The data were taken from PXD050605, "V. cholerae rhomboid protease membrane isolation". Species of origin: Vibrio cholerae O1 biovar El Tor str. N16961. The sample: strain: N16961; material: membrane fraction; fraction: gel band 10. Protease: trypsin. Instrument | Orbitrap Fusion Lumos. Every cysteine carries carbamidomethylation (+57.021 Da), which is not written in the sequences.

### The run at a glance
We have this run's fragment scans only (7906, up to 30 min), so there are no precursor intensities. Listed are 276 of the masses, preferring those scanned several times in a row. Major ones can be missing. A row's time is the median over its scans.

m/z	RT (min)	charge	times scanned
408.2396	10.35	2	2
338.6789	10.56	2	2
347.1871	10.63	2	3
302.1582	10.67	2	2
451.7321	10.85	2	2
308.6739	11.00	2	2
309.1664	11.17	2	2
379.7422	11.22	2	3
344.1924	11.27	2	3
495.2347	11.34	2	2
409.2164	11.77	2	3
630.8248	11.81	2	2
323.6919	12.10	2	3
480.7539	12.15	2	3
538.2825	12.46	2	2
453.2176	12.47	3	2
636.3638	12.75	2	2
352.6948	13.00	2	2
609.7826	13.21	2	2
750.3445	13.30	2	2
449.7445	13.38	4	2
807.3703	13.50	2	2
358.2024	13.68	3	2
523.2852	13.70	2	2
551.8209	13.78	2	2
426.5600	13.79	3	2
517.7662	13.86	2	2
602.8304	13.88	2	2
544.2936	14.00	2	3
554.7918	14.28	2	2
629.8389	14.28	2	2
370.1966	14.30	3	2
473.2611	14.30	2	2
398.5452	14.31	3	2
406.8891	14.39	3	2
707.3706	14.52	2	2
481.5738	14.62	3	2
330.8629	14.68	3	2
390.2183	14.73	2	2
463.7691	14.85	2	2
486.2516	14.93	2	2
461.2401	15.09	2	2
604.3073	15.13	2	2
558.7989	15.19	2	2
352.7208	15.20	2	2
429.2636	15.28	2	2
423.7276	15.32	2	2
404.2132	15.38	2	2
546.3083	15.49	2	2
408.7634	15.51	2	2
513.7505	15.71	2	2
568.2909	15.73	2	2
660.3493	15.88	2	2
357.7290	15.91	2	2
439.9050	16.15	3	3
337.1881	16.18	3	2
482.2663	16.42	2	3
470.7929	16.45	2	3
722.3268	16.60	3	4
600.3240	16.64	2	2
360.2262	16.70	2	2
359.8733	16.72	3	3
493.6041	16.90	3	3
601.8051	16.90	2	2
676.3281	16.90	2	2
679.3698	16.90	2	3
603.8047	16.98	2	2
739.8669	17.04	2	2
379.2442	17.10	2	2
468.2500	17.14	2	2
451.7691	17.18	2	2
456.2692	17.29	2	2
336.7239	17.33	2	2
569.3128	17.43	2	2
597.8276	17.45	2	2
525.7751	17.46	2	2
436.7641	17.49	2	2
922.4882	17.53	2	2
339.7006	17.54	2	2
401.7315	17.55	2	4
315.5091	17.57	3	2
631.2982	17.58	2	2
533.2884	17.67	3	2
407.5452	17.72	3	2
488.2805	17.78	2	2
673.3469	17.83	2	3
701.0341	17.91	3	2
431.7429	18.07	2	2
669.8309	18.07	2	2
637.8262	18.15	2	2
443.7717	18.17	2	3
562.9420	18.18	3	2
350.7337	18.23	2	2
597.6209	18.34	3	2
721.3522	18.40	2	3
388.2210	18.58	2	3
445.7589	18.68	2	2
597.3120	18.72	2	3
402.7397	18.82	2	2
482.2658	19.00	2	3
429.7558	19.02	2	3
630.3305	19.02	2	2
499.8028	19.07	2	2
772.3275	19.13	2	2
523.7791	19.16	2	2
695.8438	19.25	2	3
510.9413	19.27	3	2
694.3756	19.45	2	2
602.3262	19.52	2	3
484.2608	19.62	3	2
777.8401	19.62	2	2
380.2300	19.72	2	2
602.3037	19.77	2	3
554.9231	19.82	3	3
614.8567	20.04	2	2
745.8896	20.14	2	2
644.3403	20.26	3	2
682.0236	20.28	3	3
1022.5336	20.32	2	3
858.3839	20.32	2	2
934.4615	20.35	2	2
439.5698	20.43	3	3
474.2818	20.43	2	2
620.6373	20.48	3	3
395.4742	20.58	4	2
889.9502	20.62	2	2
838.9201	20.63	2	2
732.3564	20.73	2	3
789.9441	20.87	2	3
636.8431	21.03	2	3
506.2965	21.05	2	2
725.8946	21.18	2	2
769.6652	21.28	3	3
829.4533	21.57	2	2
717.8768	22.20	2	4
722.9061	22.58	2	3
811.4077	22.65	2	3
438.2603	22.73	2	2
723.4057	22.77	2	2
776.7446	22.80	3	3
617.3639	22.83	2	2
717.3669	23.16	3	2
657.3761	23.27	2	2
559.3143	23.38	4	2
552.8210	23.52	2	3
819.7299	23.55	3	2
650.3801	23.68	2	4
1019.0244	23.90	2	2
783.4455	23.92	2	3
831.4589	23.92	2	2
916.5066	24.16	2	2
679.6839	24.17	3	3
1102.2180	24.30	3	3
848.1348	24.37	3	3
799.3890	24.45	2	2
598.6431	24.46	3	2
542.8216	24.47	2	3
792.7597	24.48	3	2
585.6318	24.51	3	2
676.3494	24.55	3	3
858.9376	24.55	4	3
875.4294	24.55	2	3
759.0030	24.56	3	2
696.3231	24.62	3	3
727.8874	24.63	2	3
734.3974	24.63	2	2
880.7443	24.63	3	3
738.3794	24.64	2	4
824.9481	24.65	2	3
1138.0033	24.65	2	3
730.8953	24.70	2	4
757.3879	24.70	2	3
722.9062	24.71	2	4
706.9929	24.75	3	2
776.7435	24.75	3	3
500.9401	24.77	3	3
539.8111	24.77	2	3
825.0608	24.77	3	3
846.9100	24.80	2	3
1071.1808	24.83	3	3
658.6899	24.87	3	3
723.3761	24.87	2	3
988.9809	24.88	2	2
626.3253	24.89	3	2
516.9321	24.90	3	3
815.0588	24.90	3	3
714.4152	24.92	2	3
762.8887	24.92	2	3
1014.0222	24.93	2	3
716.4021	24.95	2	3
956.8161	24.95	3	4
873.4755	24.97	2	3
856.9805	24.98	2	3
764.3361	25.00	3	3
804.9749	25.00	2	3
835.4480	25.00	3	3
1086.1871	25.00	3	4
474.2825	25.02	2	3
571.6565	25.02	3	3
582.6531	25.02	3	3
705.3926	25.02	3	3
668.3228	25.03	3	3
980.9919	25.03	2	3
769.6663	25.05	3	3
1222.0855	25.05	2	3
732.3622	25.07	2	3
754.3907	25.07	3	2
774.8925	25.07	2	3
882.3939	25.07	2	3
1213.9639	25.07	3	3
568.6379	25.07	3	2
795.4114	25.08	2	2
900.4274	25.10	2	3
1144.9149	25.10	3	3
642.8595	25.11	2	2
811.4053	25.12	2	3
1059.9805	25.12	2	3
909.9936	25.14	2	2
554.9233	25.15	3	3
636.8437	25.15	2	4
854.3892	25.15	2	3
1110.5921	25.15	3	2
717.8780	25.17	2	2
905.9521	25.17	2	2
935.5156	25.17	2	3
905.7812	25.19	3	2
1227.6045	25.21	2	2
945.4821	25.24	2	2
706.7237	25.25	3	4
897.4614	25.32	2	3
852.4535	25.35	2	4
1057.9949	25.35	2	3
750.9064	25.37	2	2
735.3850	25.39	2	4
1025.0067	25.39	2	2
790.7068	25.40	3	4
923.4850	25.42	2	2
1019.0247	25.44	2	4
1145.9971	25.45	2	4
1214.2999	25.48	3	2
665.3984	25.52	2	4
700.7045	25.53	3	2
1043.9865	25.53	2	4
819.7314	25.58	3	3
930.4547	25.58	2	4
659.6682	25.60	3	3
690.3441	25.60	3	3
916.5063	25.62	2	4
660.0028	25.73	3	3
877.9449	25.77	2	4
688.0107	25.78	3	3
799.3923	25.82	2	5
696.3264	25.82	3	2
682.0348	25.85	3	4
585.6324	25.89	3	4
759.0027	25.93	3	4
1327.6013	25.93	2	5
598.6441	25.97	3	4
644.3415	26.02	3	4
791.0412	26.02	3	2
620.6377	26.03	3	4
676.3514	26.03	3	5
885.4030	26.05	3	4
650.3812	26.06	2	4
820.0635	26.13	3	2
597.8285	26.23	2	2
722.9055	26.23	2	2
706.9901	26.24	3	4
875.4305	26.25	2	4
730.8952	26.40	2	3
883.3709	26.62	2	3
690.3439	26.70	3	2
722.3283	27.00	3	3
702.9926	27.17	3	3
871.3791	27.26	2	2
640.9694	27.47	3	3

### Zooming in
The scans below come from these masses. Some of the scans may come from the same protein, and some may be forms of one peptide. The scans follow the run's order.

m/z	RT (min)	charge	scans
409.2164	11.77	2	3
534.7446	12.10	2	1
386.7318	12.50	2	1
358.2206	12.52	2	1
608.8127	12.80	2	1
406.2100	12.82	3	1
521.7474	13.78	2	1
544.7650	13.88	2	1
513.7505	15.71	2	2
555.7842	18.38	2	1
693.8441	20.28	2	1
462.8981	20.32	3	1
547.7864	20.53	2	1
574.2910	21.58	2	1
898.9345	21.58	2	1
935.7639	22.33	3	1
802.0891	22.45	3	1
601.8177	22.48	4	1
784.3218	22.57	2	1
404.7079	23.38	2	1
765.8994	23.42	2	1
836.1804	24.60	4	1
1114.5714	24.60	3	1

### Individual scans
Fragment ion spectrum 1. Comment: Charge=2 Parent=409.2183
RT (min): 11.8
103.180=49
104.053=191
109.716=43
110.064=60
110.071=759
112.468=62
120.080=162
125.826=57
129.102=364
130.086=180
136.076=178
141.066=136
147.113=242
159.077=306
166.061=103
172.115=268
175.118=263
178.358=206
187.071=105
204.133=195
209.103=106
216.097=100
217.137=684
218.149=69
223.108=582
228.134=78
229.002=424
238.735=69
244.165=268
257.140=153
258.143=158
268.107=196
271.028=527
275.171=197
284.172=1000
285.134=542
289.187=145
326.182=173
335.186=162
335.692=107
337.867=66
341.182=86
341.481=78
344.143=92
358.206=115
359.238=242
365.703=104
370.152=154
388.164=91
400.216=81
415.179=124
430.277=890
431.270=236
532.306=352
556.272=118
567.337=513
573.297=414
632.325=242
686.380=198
Fragment matches:
| m/z | ion |
|---|---|
| 175.118 | y1 |
| 359.238 | y3 |
| 430.277 | y4 |
| 567.337 | y5 |
| 284.172 | y5(2+) |
| 365.703 | y6(2+) |
| 388.164 | b3 |
| 370.152 | b3-18 |
| 223.108 | a2 |
| 400.216 | p-18(2+) |
| 110.071 | immonium H |
| 136.076 | immonium Y |
Peptide call: SYHALAR (moderate, 80%)

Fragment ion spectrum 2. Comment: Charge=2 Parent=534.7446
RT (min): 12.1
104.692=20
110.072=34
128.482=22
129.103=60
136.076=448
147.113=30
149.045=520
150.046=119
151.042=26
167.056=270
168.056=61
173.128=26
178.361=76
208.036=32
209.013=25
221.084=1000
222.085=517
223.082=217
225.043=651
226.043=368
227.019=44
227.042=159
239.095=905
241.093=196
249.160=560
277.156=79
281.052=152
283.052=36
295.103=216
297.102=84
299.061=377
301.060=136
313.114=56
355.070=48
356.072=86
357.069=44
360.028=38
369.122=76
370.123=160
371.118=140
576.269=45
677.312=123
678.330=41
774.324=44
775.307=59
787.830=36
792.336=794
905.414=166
Fragment matches:
| m/z | ion |
|---|---|
| 147.113 | y1 |
| 576.269 | y5 |
| 677.312 | y6 |
| 792.336 | y7 |
| 905.414 | y8 |
| 277.156 | b2 |
| 129.103 | y1-18 |
| 774.324 | y7-18 |
| 775.307 | y7-17 |
| 249.160 | a2 |
| 136.076 | immonium Y |
Peptide call: YIDTNGEEK (very high, 99%)

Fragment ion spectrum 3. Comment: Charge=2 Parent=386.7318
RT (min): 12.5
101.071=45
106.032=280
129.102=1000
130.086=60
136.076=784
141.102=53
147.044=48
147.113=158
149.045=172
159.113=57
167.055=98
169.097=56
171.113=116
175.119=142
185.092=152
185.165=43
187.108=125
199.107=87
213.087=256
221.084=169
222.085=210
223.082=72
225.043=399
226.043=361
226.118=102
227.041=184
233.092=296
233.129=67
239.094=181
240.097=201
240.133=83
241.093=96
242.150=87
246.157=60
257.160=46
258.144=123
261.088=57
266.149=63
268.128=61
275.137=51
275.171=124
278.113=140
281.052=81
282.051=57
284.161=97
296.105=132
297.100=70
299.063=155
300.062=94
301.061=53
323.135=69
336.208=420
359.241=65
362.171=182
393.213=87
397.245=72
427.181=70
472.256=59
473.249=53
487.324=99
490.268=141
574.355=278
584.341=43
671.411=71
Fragment matches:
| m/z | ion |
|---|---|
| 147.113 | y1 |
| 275.171 | y2 |
| 487.324 | y4 |
| 574.355 | y5 |
| 671.411 | y6 |
| 336.208 | y6(2+) |
| 199.107 | b2 |
| 129.102 | y1-18 |
| 130.086 | y1-17 |
| 257.160 | y2-18 |
| 268.128 | b3-18 |
| 171.113 | a2 |
| 258.144 | a3 |
| 101.071 | immonium Q |
Peptide call: TPSVIQK (very high, 99%)

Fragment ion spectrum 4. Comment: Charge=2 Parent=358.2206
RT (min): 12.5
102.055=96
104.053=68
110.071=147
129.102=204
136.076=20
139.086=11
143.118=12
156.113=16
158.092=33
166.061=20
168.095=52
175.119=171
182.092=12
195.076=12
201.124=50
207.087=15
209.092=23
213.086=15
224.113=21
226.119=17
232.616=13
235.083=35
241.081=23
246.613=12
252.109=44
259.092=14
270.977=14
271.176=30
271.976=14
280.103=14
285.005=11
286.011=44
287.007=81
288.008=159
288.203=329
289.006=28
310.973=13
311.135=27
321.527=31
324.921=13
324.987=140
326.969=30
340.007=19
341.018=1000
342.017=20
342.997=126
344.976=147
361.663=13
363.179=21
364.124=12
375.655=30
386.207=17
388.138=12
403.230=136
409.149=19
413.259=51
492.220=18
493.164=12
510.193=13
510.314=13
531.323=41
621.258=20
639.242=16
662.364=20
Fragment matches:
| m/z | ion |
|---|---|
| 129.102 | y1-18 |
| 201.124 | y2-17 |
Peptide call: TPSVIAK (low, 40%)

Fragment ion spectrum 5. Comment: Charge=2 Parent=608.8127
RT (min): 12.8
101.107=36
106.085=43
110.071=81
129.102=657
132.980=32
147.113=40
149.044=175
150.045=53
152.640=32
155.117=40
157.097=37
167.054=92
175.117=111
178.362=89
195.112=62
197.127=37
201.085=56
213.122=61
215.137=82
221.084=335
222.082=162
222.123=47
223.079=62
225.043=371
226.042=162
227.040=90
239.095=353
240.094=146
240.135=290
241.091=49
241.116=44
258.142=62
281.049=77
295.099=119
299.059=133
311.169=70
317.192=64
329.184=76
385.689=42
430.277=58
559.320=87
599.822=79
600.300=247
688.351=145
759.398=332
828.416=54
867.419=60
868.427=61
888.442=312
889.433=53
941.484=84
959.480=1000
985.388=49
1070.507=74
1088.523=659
Fragment matches:
| m/z | ion |
|---|---|
| 175.117 | y1 |
| 317.192 | y3 |
| 430.277 | y4 |
| 559.320 | y5 |
| 759.398 | y7 |
| 888.442 | y8 |
| 959.480 | y9 |
| 1088.523 | y10 |
| 258.142 | b2 |
| 329.184 | b3 |
| 1070.507 | y10-18 |
| 240.135 | b2-18 |
| 241.116 | b2-17 |
| 311.169 | b3-18 |
| 101.107 | a1 |
| 600.300 | p-17(2+) |
| 201.085 | internal-EA |
Peptide call: KEAEAEEIAAR (very high, 99%)

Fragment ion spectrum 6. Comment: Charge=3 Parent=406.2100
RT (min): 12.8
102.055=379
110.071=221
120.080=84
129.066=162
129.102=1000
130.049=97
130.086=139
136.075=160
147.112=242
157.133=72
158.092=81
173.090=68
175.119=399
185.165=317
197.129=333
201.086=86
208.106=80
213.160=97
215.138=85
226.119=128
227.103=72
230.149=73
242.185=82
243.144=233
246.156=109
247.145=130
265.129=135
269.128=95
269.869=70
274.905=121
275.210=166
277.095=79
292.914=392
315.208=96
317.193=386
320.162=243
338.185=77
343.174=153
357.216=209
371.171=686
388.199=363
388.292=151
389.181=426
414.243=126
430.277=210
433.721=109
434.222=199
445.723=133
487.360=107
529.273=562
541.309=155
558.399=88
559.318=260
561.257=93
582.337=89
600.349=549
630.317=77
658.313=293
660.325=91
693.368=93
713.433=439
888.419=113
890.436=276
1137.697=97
Same neutral mass as scan 5, at another charge and at about the same time. Recurring here: that scan's y1, y3, y4 and y5.
Fragment matches:
| m/z | ion |
|---|---|
| 175.119 | y1 |
| 246.156 | y2 |
| 317.193 | y3 |
| 430.277 | y4 |
| 559.318 | y5 |
| 158.092 | y1-17 |
| 541.309 | y5-18 |
| 230.149 | a2 |
| 102.055 | immonium E |
Peptide call: KEAEAEEIAAR (very high, 99%)

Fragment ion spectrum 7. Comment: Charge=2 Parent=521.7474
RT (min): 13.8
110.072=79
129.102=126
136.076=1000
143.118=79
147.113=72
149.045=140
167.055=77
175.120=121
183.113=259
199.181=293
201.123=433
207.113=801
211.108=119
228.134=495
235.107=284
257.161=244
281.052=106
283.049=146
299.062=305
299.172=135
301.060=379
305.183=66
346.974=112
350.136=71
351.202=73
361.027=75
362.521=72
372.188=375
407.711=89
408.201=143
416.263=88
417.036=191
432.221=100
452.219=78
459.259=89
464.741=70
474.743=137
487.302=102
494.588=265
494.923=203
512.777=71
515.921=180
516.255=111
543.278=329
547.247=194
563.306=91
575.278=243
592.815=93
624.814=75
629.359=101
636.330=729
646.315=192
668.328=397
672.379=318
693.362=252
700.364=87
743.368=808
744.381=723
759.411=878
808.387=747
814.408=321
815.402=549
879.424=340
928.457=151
Fragment matches:
| m/z | ion |
|---|---|
| 147.113 | y1 |
| 305.183 | y3 |
| 452.219 | y4 |
| 693.362 | y7 |
| 808.387 | y8 |
| 879.424 | y9 |
| 235.107 | b2 |
| 350.136 | b3 |
| 129.102 | y1-18 |
| 201.123 | y2-17 |
| 459.259 | y5-64 |
| 629.359 | y7-64 |
| 207.113 | a2 |
| 136.076 | immonium Y |
Peptide call: YADGLAM[+15.9949]SAK (very high, 99%)

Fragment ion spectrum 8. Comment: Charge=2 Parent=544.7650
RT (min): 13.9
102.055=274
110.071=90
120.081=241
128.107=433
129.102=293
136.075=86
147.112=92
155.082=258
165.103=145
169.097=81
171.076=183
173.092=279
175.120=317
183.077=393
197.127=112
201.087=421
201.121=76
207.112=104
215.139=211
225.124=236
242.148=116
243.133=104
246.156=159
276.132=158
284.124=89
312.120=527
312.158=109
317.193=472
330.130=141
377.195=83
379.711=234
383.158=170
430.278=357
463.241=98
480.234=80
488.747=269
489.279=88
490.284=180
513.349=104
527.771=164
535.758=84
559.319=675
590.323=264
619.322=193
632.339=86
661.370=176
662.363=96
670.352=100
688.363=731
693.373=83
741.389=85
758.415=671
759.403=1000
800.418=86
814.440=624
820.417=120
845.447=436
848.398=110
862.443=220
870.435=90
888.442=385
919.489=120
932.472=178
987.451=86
Relative to scan 6, the neutral mass is about 128.09 Da lighter. Shared peaks include that scan's y1, y2, y3, y4 and y5.
Fragment matches:
| m/z | ion |
|---|---|
| 175.120 | y1 |
| 246.156 | y2 |
| 317.193 | y3 |
| 430.278 | y4 |
| 559.319 | y5 |
| 688.363 | y6 |
| 759.403 | y7 |
| 888.442 | y8 |
| 201.087 | b2 |
| 330.130 | b3 |
| 670.352 | y6-18 |
| 741.389 | y7-18 |
| 870.435 | y8-18 |
| 183.077 | b2-18 |
| 312.120 | b3-18 |
| 383.158 | b4-18 |
| 102.055 | a1 |
| 173.092 | a2 |
| 535.758 | p-18(2+) |
| 215.139 | internal-EI-28 |
| 225.124 | internal-EI-18 |
| 243.133 | internal-EI |
Peptide call: EAEAEEIAAR (very high, 99%)
Apparently also in the isolation window: LNDKEIAMR/2 at m/z 545.29, with y3 377.195, y4 490.284, y5 619.322, y7 862.443

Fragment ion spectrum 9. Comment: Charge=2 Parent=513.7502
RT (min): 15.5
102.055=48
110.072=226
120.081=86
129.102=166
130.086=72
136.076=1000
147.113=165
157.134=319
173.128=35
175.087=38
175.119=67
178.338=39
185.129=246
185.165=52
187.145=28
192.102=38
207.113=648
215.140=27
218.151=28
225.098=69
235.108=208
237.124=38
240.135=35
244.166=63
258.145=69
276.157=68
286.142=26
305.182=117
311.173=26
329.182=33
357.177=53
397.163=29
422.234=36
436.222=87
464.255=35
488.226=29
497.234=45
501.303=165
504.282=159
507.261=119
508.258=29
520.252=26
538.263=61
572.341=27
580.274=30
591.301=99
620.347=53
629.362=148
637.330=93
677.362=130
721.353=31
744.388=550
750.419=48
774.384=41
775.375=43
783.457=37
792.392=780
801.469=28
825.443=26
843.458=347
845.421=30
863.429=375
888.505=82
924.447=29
Relative to scan 7, this peptide measures about 15.99 Da lighter. The peaks in common include scan 7's b2, y1 and y3. Shifted by that mass: scan 7's y4 to 436.222, y7 to 677.362, y8 to 792.392, y9 to 863.429.
Fragment matches:
| m/z | ion |
|---|---|
| 147.113 | y1 |
| 218.151 | y2 |
| 305.182 | y3 |
| 436.222 | y4 |
| 507.261 | y5 |
| 620.347 | y6 |
| 677.362 | y7 |
| 792.392 | y8 |
| 863.429 | y9 |
| 235.108 | b2 |
| 129.102 | y1-18 |
| 130.086 | y1-17 |
| 774.384 | y8-18 |
| 845.421 | y9-18 |
| 207.113 | a2 |
| 286.142 | internal-DGL |
| 357.177 | internal-ADGL |
| 136.076 | immonium Y |
Peptide call: YADGLAMSAK (very high, 99%)
Apparently also in the isolation window: ALVDGAPASVK/2 at m/z 514.29, with b2 185.129, y5 501.303, y6 572.341, y7 629.362, y8 744.388, y9 843.458

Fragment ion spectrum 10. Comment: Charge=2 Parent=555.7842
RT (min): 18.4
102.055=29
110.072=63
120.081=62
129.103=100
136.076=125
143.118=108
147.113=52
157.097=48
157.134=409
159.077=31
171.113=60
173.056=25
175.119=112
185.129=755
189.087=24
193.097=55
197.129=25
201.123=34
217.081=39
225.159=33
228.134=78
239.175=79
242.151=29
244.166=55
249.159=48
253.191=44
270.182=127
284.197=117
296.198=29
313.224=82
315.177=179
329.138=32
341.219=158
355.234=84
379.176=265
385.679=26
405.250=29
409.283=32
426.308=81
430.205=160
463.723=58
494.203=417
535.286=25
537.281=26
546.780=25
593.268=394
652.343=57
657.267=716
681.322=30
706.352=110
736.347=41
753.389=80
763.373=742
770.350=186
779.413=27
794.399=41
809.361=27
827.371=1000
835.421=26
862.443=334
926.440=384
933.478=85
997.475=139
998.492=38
Fragment matches:
| m/z | ion |
|---|---|
| 175.119 | y1 |
| 379.176 | y3 |
| 494.203 | y4 |
| 657.267 | y5 |
| 329.138 | y5(2+) |
| 770.350 | y6 |
| 385.679 | y6(2+) |
| 827.371 | y7 |
| 926.440 | y8 |
| 463.723 | y8(2+) |
| 997.475 | y9 |
| 185.129 | b2 |
| 284.197 | b3 |
| 341.219 | b4 |
| 315.177 | y3-64 |
| 430.205 | y4-64 |
| 593.268 | y5-64 |
| 706.352 | y6-64 |
| 763.373 | y7-64 |
| 809.361 | y7-18 |
| 862.443 | y8-64 |
| 933.478 | y9-64 |
| 157.134 | a2 |
| 313.224 | a4 |
| 546.780 | p-18(2+) |
| 129.103 | internal-VG-28 |
| 143.118 | internal-AV-28 |
| 157.097 | internal-VG |
| 171.113 | internal-AV |
| 173.056 | internal-DG |
| 228.134 | internal-AVG |
| 270.182 | internal-VGL |
| 136.076 | immonium Y |
Peptide call: LAVGLYDGM[+15.9949]R (very high, 99%)

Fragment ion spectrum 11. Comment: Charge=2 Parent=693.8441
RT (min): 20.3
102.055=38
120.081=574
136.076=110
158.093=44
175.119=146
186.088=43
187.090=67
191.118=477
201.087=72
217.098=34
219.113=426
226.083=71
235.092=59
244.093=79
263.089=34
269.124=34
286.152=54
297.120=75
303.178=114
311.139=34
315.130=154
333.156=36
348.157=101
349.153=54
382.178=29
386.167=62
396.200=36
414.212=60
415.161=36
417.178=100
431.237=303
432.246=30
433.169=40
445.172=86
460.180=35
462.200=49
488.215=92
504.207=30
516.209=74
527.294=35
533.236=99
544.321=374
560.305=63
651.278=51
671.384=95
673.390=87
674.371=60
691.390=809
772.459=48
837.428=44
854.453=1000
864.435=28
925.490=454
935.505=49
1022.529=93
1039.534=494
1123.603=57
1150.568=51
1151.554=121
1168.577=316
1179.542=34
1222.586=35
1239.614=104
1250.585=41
Fragment matches:
| m/z | ion |
|---|---|
| 175.119 | y1 |
| 303.178 | y2 |
| 431.237 | y3 |
| 544.321 | y4 |
| 691.390 | y5 |
| 854.453 | y6 |
| 925.490 | y7 |
| 1039.534 | y8 |
| 1168.577 | y9 |
| 1239.614 | y10 |
| 219.113 | b2 |
| 348.157 | b3 |
| 462.200 | b4 |
| 533.236 | b5 |
| 158.093 | y1-17 |
| 286.152 | y2-17 |
| 414.212 | y3-17 |
| 527.294 | y4-17 |
| 837.428 | y6-17 |
| 1150.568 | y9-18 |
| 1151.554 | y9-17 |
| 1222.586 | y10-17 |
| 445.172 | b4-17 |
| 516.209 | b5-17 |
| 191.118 | a2 |
| 186.088 | internal-NA |
| 201.087 | internal-AE |
| 226.083 | internal-EN-18 |
| 244.093 | internal-EN |
| 297.120 | internal-AEN-18 |
| 311.139 | internal-YF |
| 315.130 | internal-AEN |
| 349.153 | internal-NAY |
| 382.178 | internal-AYF |
| 386.167 | internal-AENA |
| 102.055 | immonium E |
| 120.081 | immonium F |
| 136.076 | immonium Y |
Peptide call: FAENAYFIQQR (very high, 99%)

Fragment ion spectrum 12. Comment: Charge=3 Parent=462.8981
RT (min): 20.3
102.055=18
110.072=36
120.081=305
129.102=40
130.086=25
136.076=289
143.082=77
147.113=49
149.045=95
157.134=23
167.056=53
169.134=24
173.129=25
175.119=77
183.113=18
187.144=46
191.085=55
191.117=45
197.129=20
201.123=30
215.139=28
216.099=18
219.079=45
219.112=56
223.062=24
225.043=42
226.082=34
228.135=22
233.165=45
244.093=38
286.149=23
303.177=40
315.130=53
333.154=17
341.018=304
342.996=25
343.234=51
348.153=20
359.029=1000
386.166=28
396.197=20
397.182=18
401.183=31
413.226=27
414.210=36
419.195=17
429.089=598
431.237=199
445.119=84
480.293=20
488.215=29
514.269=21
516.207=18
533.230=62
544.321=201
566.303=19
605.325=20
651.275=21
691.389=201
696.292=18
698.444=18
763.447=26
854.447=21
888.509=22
Same neutral mass as scan 11, in a different charge state and at about the same time. Recurring here: scan 11's b3, b5, y1, y2, y3, y4, y5 and y6.
Fragment matches:
| m/z | ion |
|---|---|
| 175.119 | y1 |
| 303.177 | y2 |
| 431.237 | y3 |
| 544.321 | y4 |
| 691.389 | y5 |
| 854.447 | y6 |
| 219.112 | b2 |
| 348.153 | b3 |
| 533.230 | b5 |
| 696.292 | b6 |
| 286.149 | y2-17 |
| 413.226 | y3-18 |
| 414.210 | y3-17 |
| 516.207 | b5-17 |
| 191.117 | a2 |
| 315.130 | internal-AEN |
| 386.166 | internal-AENA |
| 102.055 | immonium E |
| 120.081 | immonium F |
| 136.076 | immonium Y |
Peptide call: FAENAYFIQQR (very high, 99%)
Apparently also in the isolation window: SMVTIALNEGTLHHPVK/4 at m/z 462.50, with y1 147.113, b2 219.079, y3 343.234, b4 419.195, y4 480.293, y8 888.509

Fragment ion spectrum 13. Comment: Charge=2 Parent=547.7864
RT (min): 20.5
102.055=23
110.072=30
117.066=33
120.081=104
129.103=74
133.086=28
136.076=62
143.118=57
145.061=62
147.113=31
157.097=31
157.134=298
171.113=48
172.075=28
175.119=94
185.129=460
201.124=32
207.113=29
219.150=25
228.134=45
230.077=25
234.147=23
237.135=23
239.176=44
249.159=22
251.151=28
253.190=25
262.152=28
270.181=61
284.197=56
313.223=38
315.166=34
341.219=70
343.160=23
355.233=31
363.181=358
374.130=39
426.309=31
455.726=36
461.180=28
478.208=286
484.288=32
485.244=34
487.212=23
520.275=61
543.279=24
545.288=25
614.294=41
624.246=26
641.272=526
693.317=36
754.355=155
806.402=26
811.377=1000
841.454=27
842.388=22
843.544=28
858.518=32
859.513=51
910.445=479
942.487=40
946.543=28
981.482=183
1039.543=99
Compared with scan 10, the neutral mass is about 16.00 Da lighter. The peaks in common include scan 10's b2, b3, b4 and y1. Shifted by that mass: scan 10's y3 to 363.181, y4 to 478.208, y5 to 641.272, y6 to 754.355, y7 to 811.377.
Fragment matches:
| m/z | ion |
|---|---|
| 175.119 | y1 |
| 363.181 | y3 |
| 478.208 | y4 |
| 641.272 | y5 |
| 754.355 | y6 |
| 811.377 | y7 |
| 910.445 | y8 |
| 455.726 | y8(2+) |
| 981.482 | y9 |
| 185.129 | b2 |
| 284.197 | b3 |
| 341.219 | b4 |
| 461.180 | y4-17 |
| 624.246 | y5-17 |
| 157.134 | a2 |
| 313.223 | a4 |
| 129.103 | internal-VG-28 |
| 143.118 | internal-AV-28 |
| 157.097 | internal-VG |
| 171.113 | internal-AV |
| 228.134 | internal-AVG |
| 270.181 | internal-VGL |
| 136.076 | immonium Y |
Peptide call: LAVGLYDGMR (very high, 99%)
Apparently also in the isolation window: SGGGDILPTELDHISK/3 at m/z 546.95, with b2 145.061, y1 147.113, y2 234.147, b5 374.130, y4 484.288, b6 487.212, y8 942.487, y9 1039.543

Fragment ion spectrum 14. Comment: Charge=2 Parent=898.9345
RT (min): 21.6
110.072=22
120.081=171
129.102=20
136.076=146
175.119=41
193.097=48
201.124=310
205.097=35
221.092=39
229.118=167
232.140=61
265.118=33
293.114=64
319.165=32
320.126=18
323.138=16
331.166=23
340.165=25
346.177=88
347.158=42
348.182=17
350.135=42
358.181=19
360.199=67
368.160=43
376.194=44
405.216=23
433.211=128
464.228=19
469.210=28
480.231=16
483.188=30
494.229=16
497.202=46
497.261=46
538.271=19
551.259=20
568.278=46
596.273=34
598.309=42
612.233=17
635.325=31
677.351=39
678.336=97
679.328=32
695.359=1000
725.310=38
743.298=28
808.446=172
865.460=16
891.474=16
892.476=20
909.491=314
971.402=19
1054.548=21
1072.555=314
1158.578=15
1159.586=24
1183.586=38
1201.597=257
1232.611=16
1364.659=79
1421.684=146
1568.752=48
Fragment matches:
| m/z | ion |
|---|---|
| 175.119 | y1 |
| 232.140 | y2 |
| 360.199 | y3 |
| 497.261 | y4 |
| 598.309 | y5 |
| 695.359 | y6 |
| 808.446 | y7 |
| 909.491 | y8 |
| 1072.555 | y9 |
| 1201.597 | y10 |
| 1364.659 | y11 |
| 1421.684 | y12 |
| 1568.752 | y13 |
| 229.118 | b2 |
| 433.211 | b4 |
| 596.273 | b5 |
| 725.310 | b6 |
| 480.231 | y4-17 |
| 677.351 | y6-18 |
| 678.336 | y6-17 |
| 891.474 | y8-18 |
| 1054.548 | y9-18 |
| 1183.586 | y10-18 |
| 201.124 | a2 |
| 405.216 | a4 |
| 568.278 | a5 |
| 193.097 | internal-GY-28 |
| 205.097 | internal-FG |
| 221.092 | internal-GY |
| 265.118 | internal-YT |
| 293.114 | internal-YE |
| 350.135 | internal-GYE |
| 368.160 | internal-FGY |
| 464.228 | internal-PTHQ |
| 497.202 | internal-FGYE |
| 110.072 | immonium H |
| 120.081 | immonium F |
| 136.076 | immonium Y |
Peptide call: DIFGYEYTIPTHQGR (very high, 99%)

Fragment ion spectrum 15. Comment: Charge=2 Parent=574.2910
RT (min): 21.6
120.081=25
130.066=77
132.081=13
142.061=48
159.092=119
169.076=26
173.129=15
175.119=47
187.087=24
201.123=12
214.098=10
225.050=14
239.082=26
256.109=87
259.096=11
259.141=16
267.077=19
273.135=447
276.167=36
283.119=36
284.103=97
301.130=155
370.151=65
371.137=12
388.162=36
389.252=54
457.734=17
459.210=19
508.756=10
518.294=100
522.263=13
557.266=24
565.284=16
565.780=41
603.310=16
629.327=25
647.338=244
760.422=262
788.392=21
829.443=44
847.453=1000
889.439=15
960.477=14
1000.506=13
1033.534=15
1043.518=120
Fragment matches:
| m/z | ion |
|---|---|
| 175.119 | y1 |
| 276.167 | y2 |
| 389.252 | y3 |
| 518.294 | y4 |
| 647.338 | y5 |
| 760.422 | y6 |
| 847.453 | y7 |
| 1033.534 | y8 |
| 301.130 | b2 |
| 388.162 | b3 |
| 259.141 | y2-17 |
| 629.327 | y5-18 |
| 829.443 | y7-18 |
| 508.756 | y8-17(2+) |
| 283.119 | b2-18 |
| 284.103 | b2-17 |
| 370.151 | b3-18 |
| 371.137 | b3-17 |
| 273.135 | a2 |
| 565.284 | p-18(2+) |
| 565.780 | p-17(2+) |
| 173.129 | internal-SI-28 |
| 201.123 | internal-SI |
| 459.210 | internal-SIEE |
| 159.092 | immonium W |
Peptide call: NWSIEEITR (very high, 99%)
Apparently also in the isolation window: VGFFNPTATGQEEGLR/3 at m/z 574.95, with y5 603.310, y7 788.392, y8 889.439, y9 960.477

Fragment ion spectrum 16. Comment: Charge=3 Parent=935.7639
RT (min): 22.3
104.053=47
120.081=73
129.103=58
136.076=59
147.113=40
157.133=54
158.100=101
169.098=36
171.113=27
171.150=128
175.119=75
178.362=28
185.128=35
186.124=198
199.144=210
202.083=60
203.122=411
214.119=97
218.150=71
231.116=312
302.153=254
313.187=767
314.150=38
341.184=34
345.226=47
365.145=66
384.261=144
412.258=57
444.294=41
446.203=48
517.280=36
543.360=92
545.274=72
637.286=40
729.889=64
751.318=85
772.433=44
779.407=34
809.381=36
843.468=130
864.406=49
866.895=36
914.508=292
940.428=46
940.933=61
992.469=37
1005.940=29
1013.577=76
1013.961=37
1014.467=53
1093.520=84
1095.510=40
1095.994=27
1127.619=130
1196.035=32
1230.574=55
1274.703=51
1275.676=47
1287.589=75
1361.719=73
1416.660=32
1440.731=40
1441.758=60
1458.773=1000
Fragment matches:
| m/z | ion |
|---|---|
| 147.113 | y1 |
| 218.150 | y2 |
| 637.286 | y5 |
| 751.318 | y6 |
| 864.406 | y7 |
| 992.469 | y8 |
| 1093.520 | y9 |
| 1230.574 | y10 |
| 1287.589 | y11 |
| 809.381 | y14(2+) |
| 866.895 | y15(2+) |
| 940.428 | y16(2+) |
| 1013.961 | y17(2+) |
| 1095.510 | y18(2+) |
| 1196.035 | y20(2+) |
| 231.116 | b2 |
| 302.153 | b3 |
| 129.103 | y1-18 |
| 203.122 | a2 |
| 365.145 | internal-SNY |
| 104.053 | immonium M |
| 120.081 | immonium F |
| 136.076 | immonium Y |
| 940.933 | y16(2+) M+1 |
| 1014.467 | y17(2+) M+1 |
Peptide call: MVALSNYFFDTTQGHTQINCCVAK (very high, 99%)
Apparently also in the isolation window: VVNVPSFNVAANDVVAVR/2 at m/z 935.52, with y1 175.119, b2 199.144, b3 313.187, y3 345.226, b4 412.258, y4 444.294, y5 543.360, y7 772.433, y8 843.468, y9 914.508, y10 1013.577, y11 1127.619, y13 1361.719, y14 1458.773

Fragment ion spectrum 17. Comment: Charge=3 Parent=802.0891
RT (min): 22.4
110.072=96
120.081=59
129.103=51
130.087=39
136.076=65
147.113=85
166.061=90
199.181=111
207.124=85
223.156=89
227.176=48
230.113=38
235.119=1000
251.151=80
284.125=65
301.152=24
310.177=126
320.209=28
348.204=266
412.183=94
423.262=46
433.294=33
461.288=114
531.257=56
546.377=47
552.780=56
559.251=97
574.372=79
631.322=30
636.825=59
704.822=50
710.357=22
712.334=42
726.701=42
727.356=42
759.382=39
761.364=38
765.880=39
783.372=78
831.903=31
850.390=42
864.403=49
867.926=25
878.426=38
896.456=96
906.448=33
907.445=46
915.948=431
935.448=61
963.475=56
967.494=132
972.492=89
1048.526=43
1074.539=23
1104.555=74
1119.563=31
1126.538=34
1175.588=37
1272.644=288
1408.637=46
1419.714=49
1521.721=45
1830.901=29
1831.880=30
Fragment matches:
| m/z | ion |
|---|---|
| 147.113 | y1 |
| 310.177 | y2 |
| 423.262 | y3 |
| 712.334 | y5 |
| 783.372 | y6 |
| 896.456 | y7 |
| 967.494 | y8 |
| 1104.555 | y9 |
| 552.780 | y9(2+) |
| 1175.588 | y10 |
| 1272.644 | y11 |
| 636.825 | y11(2+) |
| 1419.714 | y12 |
| 710.357 | y12(2+) |
| 831.903 | y14(2+) |
| 1830.901 | y16 |
| 915.948 | y16(2+) |
| 972.492 | y17(2+) |
| 726.701 | y19(3+) |
| 227.176 | b2 |
| 461.288 | b4 |
| 574.372 | b5 |
| 129.103 | y1-18 |
| 130.087 | y1-17 |
| 765.880 | y13-17(2+) |
| 199.181 | a2 |
| 433.294 | a4 |
| 546.377 | a5 |
| 207.124 | internal-PH-28 |
| 223.156 | internal-HI-28 |
| 235.119 | internal-PH |
| 251.151 | internal-HI |
| 284.125 | internal-PAD |
| 348.204 | internal-LPH |
| 412.183 | internal-PADQ |
| 559.251 | internal-PADQF |
| 631.322 | internal-PHIPAD |
| 110.072 | immonium H |
| 120.081 | immonium F |
| 136.076 | immonium Y |
Peptide call: LLPHIPADQFPAHALACELYK (very high, 99%)

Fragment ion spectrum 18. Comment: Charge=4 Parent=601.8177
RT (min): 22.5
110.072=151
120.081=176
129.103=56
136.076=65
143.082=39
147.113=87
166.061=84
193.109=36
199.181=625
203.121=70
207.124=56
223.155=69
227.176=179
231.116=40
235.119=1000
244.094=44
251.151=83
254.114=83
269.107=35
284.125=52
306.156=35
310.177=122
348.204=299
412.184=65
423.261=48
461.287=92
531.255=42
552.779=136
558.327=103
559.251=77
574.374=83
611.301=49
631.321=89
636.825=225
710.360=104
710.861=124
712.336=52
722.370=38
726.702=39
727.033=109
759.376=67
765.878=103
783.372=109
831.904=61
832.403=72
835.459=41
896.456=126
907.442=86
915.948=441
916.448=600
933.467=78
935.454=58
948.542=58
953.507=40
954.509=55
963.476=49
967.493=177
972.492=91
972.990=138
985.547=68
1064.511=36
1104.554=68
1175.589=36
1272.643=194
Same neutral mass as scan 17, in a different charge state and at about the same time. Shared peaks include scan 17's y10, y11, y11(2+), y12(2+), y14(2+), y16(2+), y17(2+) and y19(3+).
Fragment matches:
| m/z | ion |
|---|---|
| 147.113 | y1 |
| 310.177 | y2 |
| 423.261 | y3 |
| 712.336 | y5 |
| 783.372 | y6 |
| 896.456 | y7 |
| 967.493 | y8 |
| 1104.554 | y9 |
| 552.779 | y9(2+) |
| 1175.589 | y10 |
| 1272.643 | y11 |
| 636.825 | y11(2+) |
| 710.360 | y12(2+) |
| 831.904 | y14(2+) |
| 915.948 | y16(2+) |
| 972.492 | y17(2+) |
| 726.702 | y19(3+) |
| 227.176 | b2 |
| 461.287 | b4 |
| 574.374 | b5 |
| 985.547 | b9 |
| 129.103 | y1-18 |
| 765.878 | y13-17(2+) |
| 907.442 | y16-17(2+) |
| 963.476 | y17-18(2+) |
| 199.181 | a2 |
| 207.124 | internal-PH-28 |
| 223.155 | internal-HI-28 |
| 235.119 | internal-PH |
| 244.094 | internal-DQ |
| 251.151 | internal-HI |
| 284.125 | internal-PAD |
| 306.156 | internal-PAH |
| 348.204 | internal-LPH |
| 412.184 | internal-PADQ |
| 559.251 | internal-PADQF |
| 631.321 | internal-PHIPAD |
| 110.072 | immonium H |
| 120.081 | immonium F |
| 136.076 | immonium Y |
| 710.861 | y12(2+) M+1 |
| 832.403 | y14(2+) M+1 |
| 916.448 | y16(2+) M+1 |
| 972.990 | y17(2+) M+1 |
Peptide call: LLPHIPADQFPAHALACELYK (very high, 99%)

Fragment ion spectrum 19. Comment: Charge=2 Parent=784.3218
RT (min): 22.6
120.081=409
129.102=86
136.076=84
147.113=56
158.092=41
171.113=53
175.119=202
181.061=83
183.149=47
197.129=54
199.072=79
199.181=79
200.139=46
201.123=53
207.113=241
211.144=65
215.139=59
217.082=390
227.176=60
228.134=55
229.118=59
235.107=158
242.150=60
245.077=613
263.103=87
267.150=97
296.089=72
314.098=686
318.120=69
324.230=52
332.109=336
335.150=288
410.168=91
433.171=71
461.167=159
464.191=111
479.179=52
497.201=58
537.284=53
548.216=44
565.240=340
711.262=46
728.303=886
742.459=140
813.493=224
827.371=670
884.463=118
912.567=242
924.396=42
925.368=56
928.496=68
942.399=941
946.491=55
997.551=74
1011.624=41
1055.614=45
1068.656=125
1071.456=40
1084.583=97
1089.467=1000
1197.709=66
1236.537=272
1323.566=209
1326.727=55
Fragment matches:
| m/z | ion |
|---|---|
| 175.119 | y1 |
| 335.150 | y2 |
| 464.191 | y3 |
| 565.240 | y4 |
| 728.303 | y5 |
| 827.371 | y6 |
| 942.399 | y7 |
| 1089.467 | y8 |
| 1236.537 | y9 |
| 1323.566 | y10 |
| 245.077 | b2 |
| 332.109 | b3 |
| 479.179 | b4 |
| 158.092 | y1-17 |
| 318.120 | y2-17 |
| 548.216 | y4-17 |
| 924.396 | y7-18 |
| 925.368 | y7-17 |
| 1071.456 | y8-18 |
| 314.098 | b3-18 |
| 461.167 | b4-18 |
| 217.082 | a2 |
| 207.113 | internal-SF-28 |
| 235.107 | internal-SF |
| 263.103 | internal-FD |
| 410.168 | internal-FFD |
| 497.201 | internal-SFFD |
| 120.081 | immonium F |
| 136.076 | immonium Y |
Peptide call: DESFFDVYTECR (very high, 99%)

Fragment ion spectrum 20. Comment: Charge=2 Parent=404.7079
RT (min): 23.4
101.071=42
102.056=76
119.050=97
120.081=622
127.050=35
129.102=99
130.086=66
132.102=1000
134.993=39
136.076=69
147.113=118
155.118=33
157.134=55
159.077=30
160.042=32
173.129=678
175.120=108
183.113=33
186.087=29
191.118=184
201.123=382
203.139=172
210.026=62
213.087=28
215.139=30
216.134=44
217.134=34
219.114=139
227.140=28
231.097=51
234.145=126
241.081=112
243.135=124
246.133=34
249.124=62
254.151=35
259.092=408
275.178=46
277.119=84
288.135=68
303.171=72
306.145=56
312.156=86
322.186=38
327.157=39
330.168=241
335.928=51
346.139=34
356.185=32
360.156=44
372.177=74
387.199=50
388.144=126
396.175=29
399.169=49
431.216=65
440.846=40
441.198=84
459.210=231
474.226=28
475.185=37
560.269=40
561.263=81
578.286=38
Fragment matches:
| m/z | ion |
|---|---|
| 132.102 | y1 |
| 203.139 | y2 |
| 201.123 | b2 |
| 330.168 | b3 |
| 459.210 | b4 |
| 183.113 | b2-18 |
| 312.156 | b3-18 |
| 441.198 | b4-18 |
| 173.129 | a2 |
| 431.216 | a4 |
| 191.118 | internal-FA-28 |
| 215.139 | internal-LE-28 |
| 219.114 | internal-FA |
| 231.097 | internal-EE-28 |
| 241.081 | internal-EE-18 |
| 243.135 | internal-LE |
| 249.124 | internal-EF-28 |
| 259.092 | internal-EE |
| 277.119 | internal-EF |
| 372.177 | internal-LEE |
| 102.056 | immonium E |
| 120.081 | immonium F |
Peptide call: SLEEFAL (high, 95%)

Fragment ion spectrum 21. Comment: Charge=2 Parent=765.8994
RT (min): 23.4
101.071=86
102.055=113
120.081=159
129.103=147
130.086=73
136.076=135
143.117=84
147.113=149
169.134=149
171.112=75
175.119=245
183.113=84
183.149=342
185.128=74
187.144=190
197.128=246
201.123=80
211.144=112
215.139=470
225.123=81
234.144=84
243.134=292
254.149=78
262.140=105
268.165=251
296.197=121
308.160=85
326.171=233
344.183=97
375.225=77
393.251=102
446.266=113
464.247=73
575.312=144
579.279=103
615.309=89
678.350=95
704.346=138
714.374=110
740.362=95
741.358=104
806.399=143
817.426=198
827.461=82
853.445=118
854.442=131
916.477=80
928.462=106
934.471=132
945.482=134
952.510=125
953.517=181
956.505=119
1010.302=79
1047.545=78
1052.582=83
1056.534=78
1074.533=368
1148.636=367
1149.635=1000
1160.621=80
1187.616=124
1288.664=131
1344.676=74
Fragment matches:
| m/z | ion |
|---|---|
| 147.113 | y1 |
| 262.140 | y2 |
| 375.225 | y3 |
| 446.266 | y4 |
| 575.312 | y5 |
| 704.346 | y6 |
| 817.426 | y7 |
| 945.482 | y8 |
| 1074.533 | y9 |
| 1187.616 | y10 |
| 1288.664 | y11 |
| 243.134 | b2 |
| 344.183 | b3 |
| 714.374 | b6 |
| 827.461 | b7 |
| 956.505 | b8 |
| 129.103 | y1-18 |
| 130.086 | y1-17 |
| 928.462 | y8-17 |
| 464.247 | y8-18(2+) |
| 1056.534 | y9-18 |
| 225.123 | b2-18 |
| 326.171 | b3-18 |
| 102.055 | a1 |
| 215.139 | a2 |
| 101.071 | immonium Q |
Peptide call: ELTIEQLEEALDK (very high, 99%)
Apparently also in the isolation window: GLPIPVVITVYSDR/2 at m/z 764.94, with b2 171.112, y1 175.119, b3 268.165, y6 740.362, y7 853.445, y8 952.510, y10 1148.636

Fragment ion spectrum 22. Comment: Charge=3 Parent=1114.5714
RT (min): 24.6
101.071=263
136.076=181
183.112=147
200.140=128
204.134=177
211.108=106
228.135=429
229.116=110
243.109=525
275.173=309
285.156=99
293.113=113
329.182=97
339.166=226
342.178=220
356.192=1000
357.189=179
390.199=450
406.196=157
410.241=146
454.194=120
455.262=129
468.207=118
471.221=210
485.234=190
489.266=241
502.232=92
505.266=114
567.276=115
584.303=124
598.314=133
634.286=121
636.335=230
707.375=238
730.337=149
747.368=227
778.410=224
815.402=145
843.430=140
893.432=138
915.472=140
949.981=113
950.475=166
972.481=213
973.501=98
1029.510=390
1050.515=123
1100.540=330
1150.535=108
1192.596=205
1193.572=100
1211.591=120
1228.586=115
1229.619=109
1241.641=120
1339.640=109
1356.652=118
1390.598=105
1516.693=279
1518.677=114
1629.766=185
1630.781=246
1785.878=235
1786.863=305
Fragment matches:
| m/z | ion |
|---|---|
| 204.134 | y2 |
| 275.173 | y3 |
| 390.199 | y4 |
| 489.266 | y5 |
| 636.335 | y6 |
| 707.375 | y7 |
| 778.410 | y8 |
| 915.472 | y9 |
| 972.481 | y10 |
| 1029.510 | y11 |
| 1100.540 | y12 |
| 1228.586 | y13 |
| 1356.652 | y14 |
| 1516.693 | y15 |
| 1629.766 | y16 |
| 815.402 | y16(2+) |
| 1785.878 | y18 |
| 893.432 | y18(2+) |
| 949.981 | y19(2+) |
| 1241.641 | y25(2+) |
| 228.135 | b2 |
| 356.192 | b3 |
| 455.262 | b4 |
| 584.303 | b5 |
| 747.368 | b6 |
| 1211.591 | y13-17 |
| 1339.640 | y14-17 |
| 211.108 | b2-17 |
| 339.166 | b3-17 |
| 567.276 | b5-17 |
| 730.337 | b6-17 |
| 843.430 | b7-17 |
| 200.140 | a2 |
| 229.116 | internal-VE |
| 243.109 | internal-NQ |
| 285.156 | internal-NGL |
| 293.113 | internal-EY |
| 342.178 | internal-NQV |
| 406.196 | internal-EYL |
| 471.221 | internal-NQVE |
| 505.266 | internal-VEYL |
| 101.071 | immonium Q |
| 136.076 | immonium Y |
| 950.475 | y19(2+) M+1 |
| 1630.781 | y16 M+1 |
Peptide call: INQVEYLVNGLEAIGVICQQAGGHAAFVDAGK (very high, 99%)

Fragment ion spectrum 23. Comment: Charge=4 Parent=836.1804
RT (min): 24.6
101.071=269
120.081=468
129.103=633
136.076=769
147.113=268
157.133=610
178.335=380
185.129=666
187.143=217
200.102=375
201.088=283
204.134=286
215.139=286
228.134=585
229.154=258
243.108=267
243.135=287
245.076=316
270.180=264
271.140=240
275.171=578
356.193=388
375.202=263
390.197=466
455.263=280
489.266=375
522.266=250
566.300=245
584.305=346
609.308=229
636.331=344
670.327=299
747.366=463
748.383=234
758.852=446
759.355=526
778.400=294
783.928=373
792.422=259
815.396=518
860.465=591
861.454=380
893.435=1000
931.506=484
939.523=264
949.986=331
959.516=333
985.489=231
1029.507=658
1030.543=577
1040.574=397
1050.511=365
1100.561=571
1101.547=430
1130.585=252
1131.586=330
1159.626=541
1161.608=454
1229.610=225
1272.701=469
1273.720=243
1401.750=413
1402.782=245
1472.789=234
The same neutral mass as scan 22, at another charge and at about the same time. Recurring here: that scan's y5, y6, y8, y11, y12, y16(2+), y18(2+) and y19(2+).
Fragment matches:
| m/z | ion |
|---|---|
| 147.113 | y1 |
| 204.134 | y2 |
| 275.171 | y3 |
| 390.197 | y4 |
| 489.266 | y5 |
| 636.331 | y6 |
| 778.400 | y8 |
| 1029.507 | y11 |
| 1100.561 | y12 |
| 758.852 | y15(2+) |
| 815.396 | y16(2+) |
| 893.435 | y18(2+) |
| 949.986 | y19(2+) |
| 985.489 | y20(2+) |
| 228.134 | b2 |
| 356.193 | b3 |
| 455.263 | b4 |
| 584.305 | b5 |
| 747.366 | b6 |
| 860.465 | b7 |
| 959.516 | b8 |
| 1130.585 | b10 |
| 129.103 | y1-18 |
| 670.327 | y14-17(2+) |
| 566.300 | b5-18 |
| 157.133 | internal-AI-28 |
| 185.129 | internal-AI |
| 200.102 | internal-QA |
| 201.088 | internal-EA |
| 215.139 | internal-LE-28 |
| 243.108 | internal-NQ |
| 243.135 | internal-LE |
| 270.180 | internal-IGV |
| 271.140 | internal-VNG |
| 101.071 | immonium Q |
| 120.081 | immonium F |
| 136.076 | immonium Y |
| 759.355 | y15(2+) M+1 |
| 1131.586 | b10 M+1 |
Peptide call: INQVEYLVNGLEAIGVICQQAGGHAAFVDAGK (very high, 99%)

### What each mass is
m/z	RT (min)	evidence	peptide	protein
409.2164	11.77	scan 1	SYHALAR (uncertain)	tnaA, if the peptide is right
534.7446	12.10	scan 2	YIDTNGEEK	DNA-binding protein (Q9KSX6)
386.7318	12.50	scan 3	TPSVIQK	DNA-binding protein (Q9KSX6)
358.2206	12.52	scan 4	TPSVIAK (only a guess)	a variant or close relative of DNA-binding protein (Q9KSX6), if the peptide is right
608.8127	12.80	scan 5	KEAEAEEIAAR	DNA-binding protein (Q9KSX6)
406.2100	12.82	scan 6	KEAEAEEIAAR	DNA-binding protein (Q9KSX6)
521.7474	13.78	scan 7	YADGLAM[+15.9949]SAK	tnaA
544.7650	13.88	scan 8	EAEAEEIAAR	DNA-binding protein (Q9KSX6)
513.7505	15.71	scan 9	YADGLAMSAK	tnaA
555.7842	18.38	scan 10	LAVGLYDGM[+15.9949]R	tnaA
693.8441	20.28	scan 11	FAENAYFIQQR	tnaA
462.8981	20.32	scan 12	FAENAYFIQQR	tnaA
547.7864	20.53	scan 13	LAVGLYDGMR	tnaA
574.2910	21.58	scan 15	NWSIEEITR	tnaA
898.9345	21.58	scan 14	DIFGYEYTIPTHQGR	tnaA
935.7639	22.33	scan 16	MVALSNYFFDTTQGHTQINCCVAK	tnaA
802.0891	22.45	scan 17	LLPHIPADQFPAHALACELYK	tnaA
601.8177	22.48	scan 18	LLPHIPADQFPAHALACELYK	tnaA
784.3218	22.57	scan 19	DESFFDVYTECR	tnaA
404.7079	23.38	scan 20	SLEEFAL	DNA-binding protein (Q9KSX6)
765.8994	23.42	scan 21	ELTIEQLEEALDK	DNA-binding protein (Q9KSX6)
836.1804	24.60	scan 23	INQVEYLVNGLEAIGVICQQAGGHAAFVDAGK	tnaA
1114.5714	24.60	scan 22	INQVEYLVNGLEAIGVICQQAGGHAAFVDAGK	tnaA

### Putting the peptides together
- Scans 2, 3, 5, 6, 8, 20 and 21: 6 peptides of DNA-binding protein (VC_1130, Q9KSX6). These scans cover residues 22-34, 43-53, 102-110, 118-124 and 131-137 of its 137 residues. Scan 4 may belong here too.
- Scans 7, 9, 10, 11, 12, 13, 14, 15, 16, 17, 18, 19, 22 and 23: 9 peptides of Tryptophanase (tnaA, Q9KN05). These scans cover residues 89-103, 128-151, 231-241, 247-255, 260-269, 284-295, 318-327 and 335-387 of its 472 residues. Scan 1 may belong here too.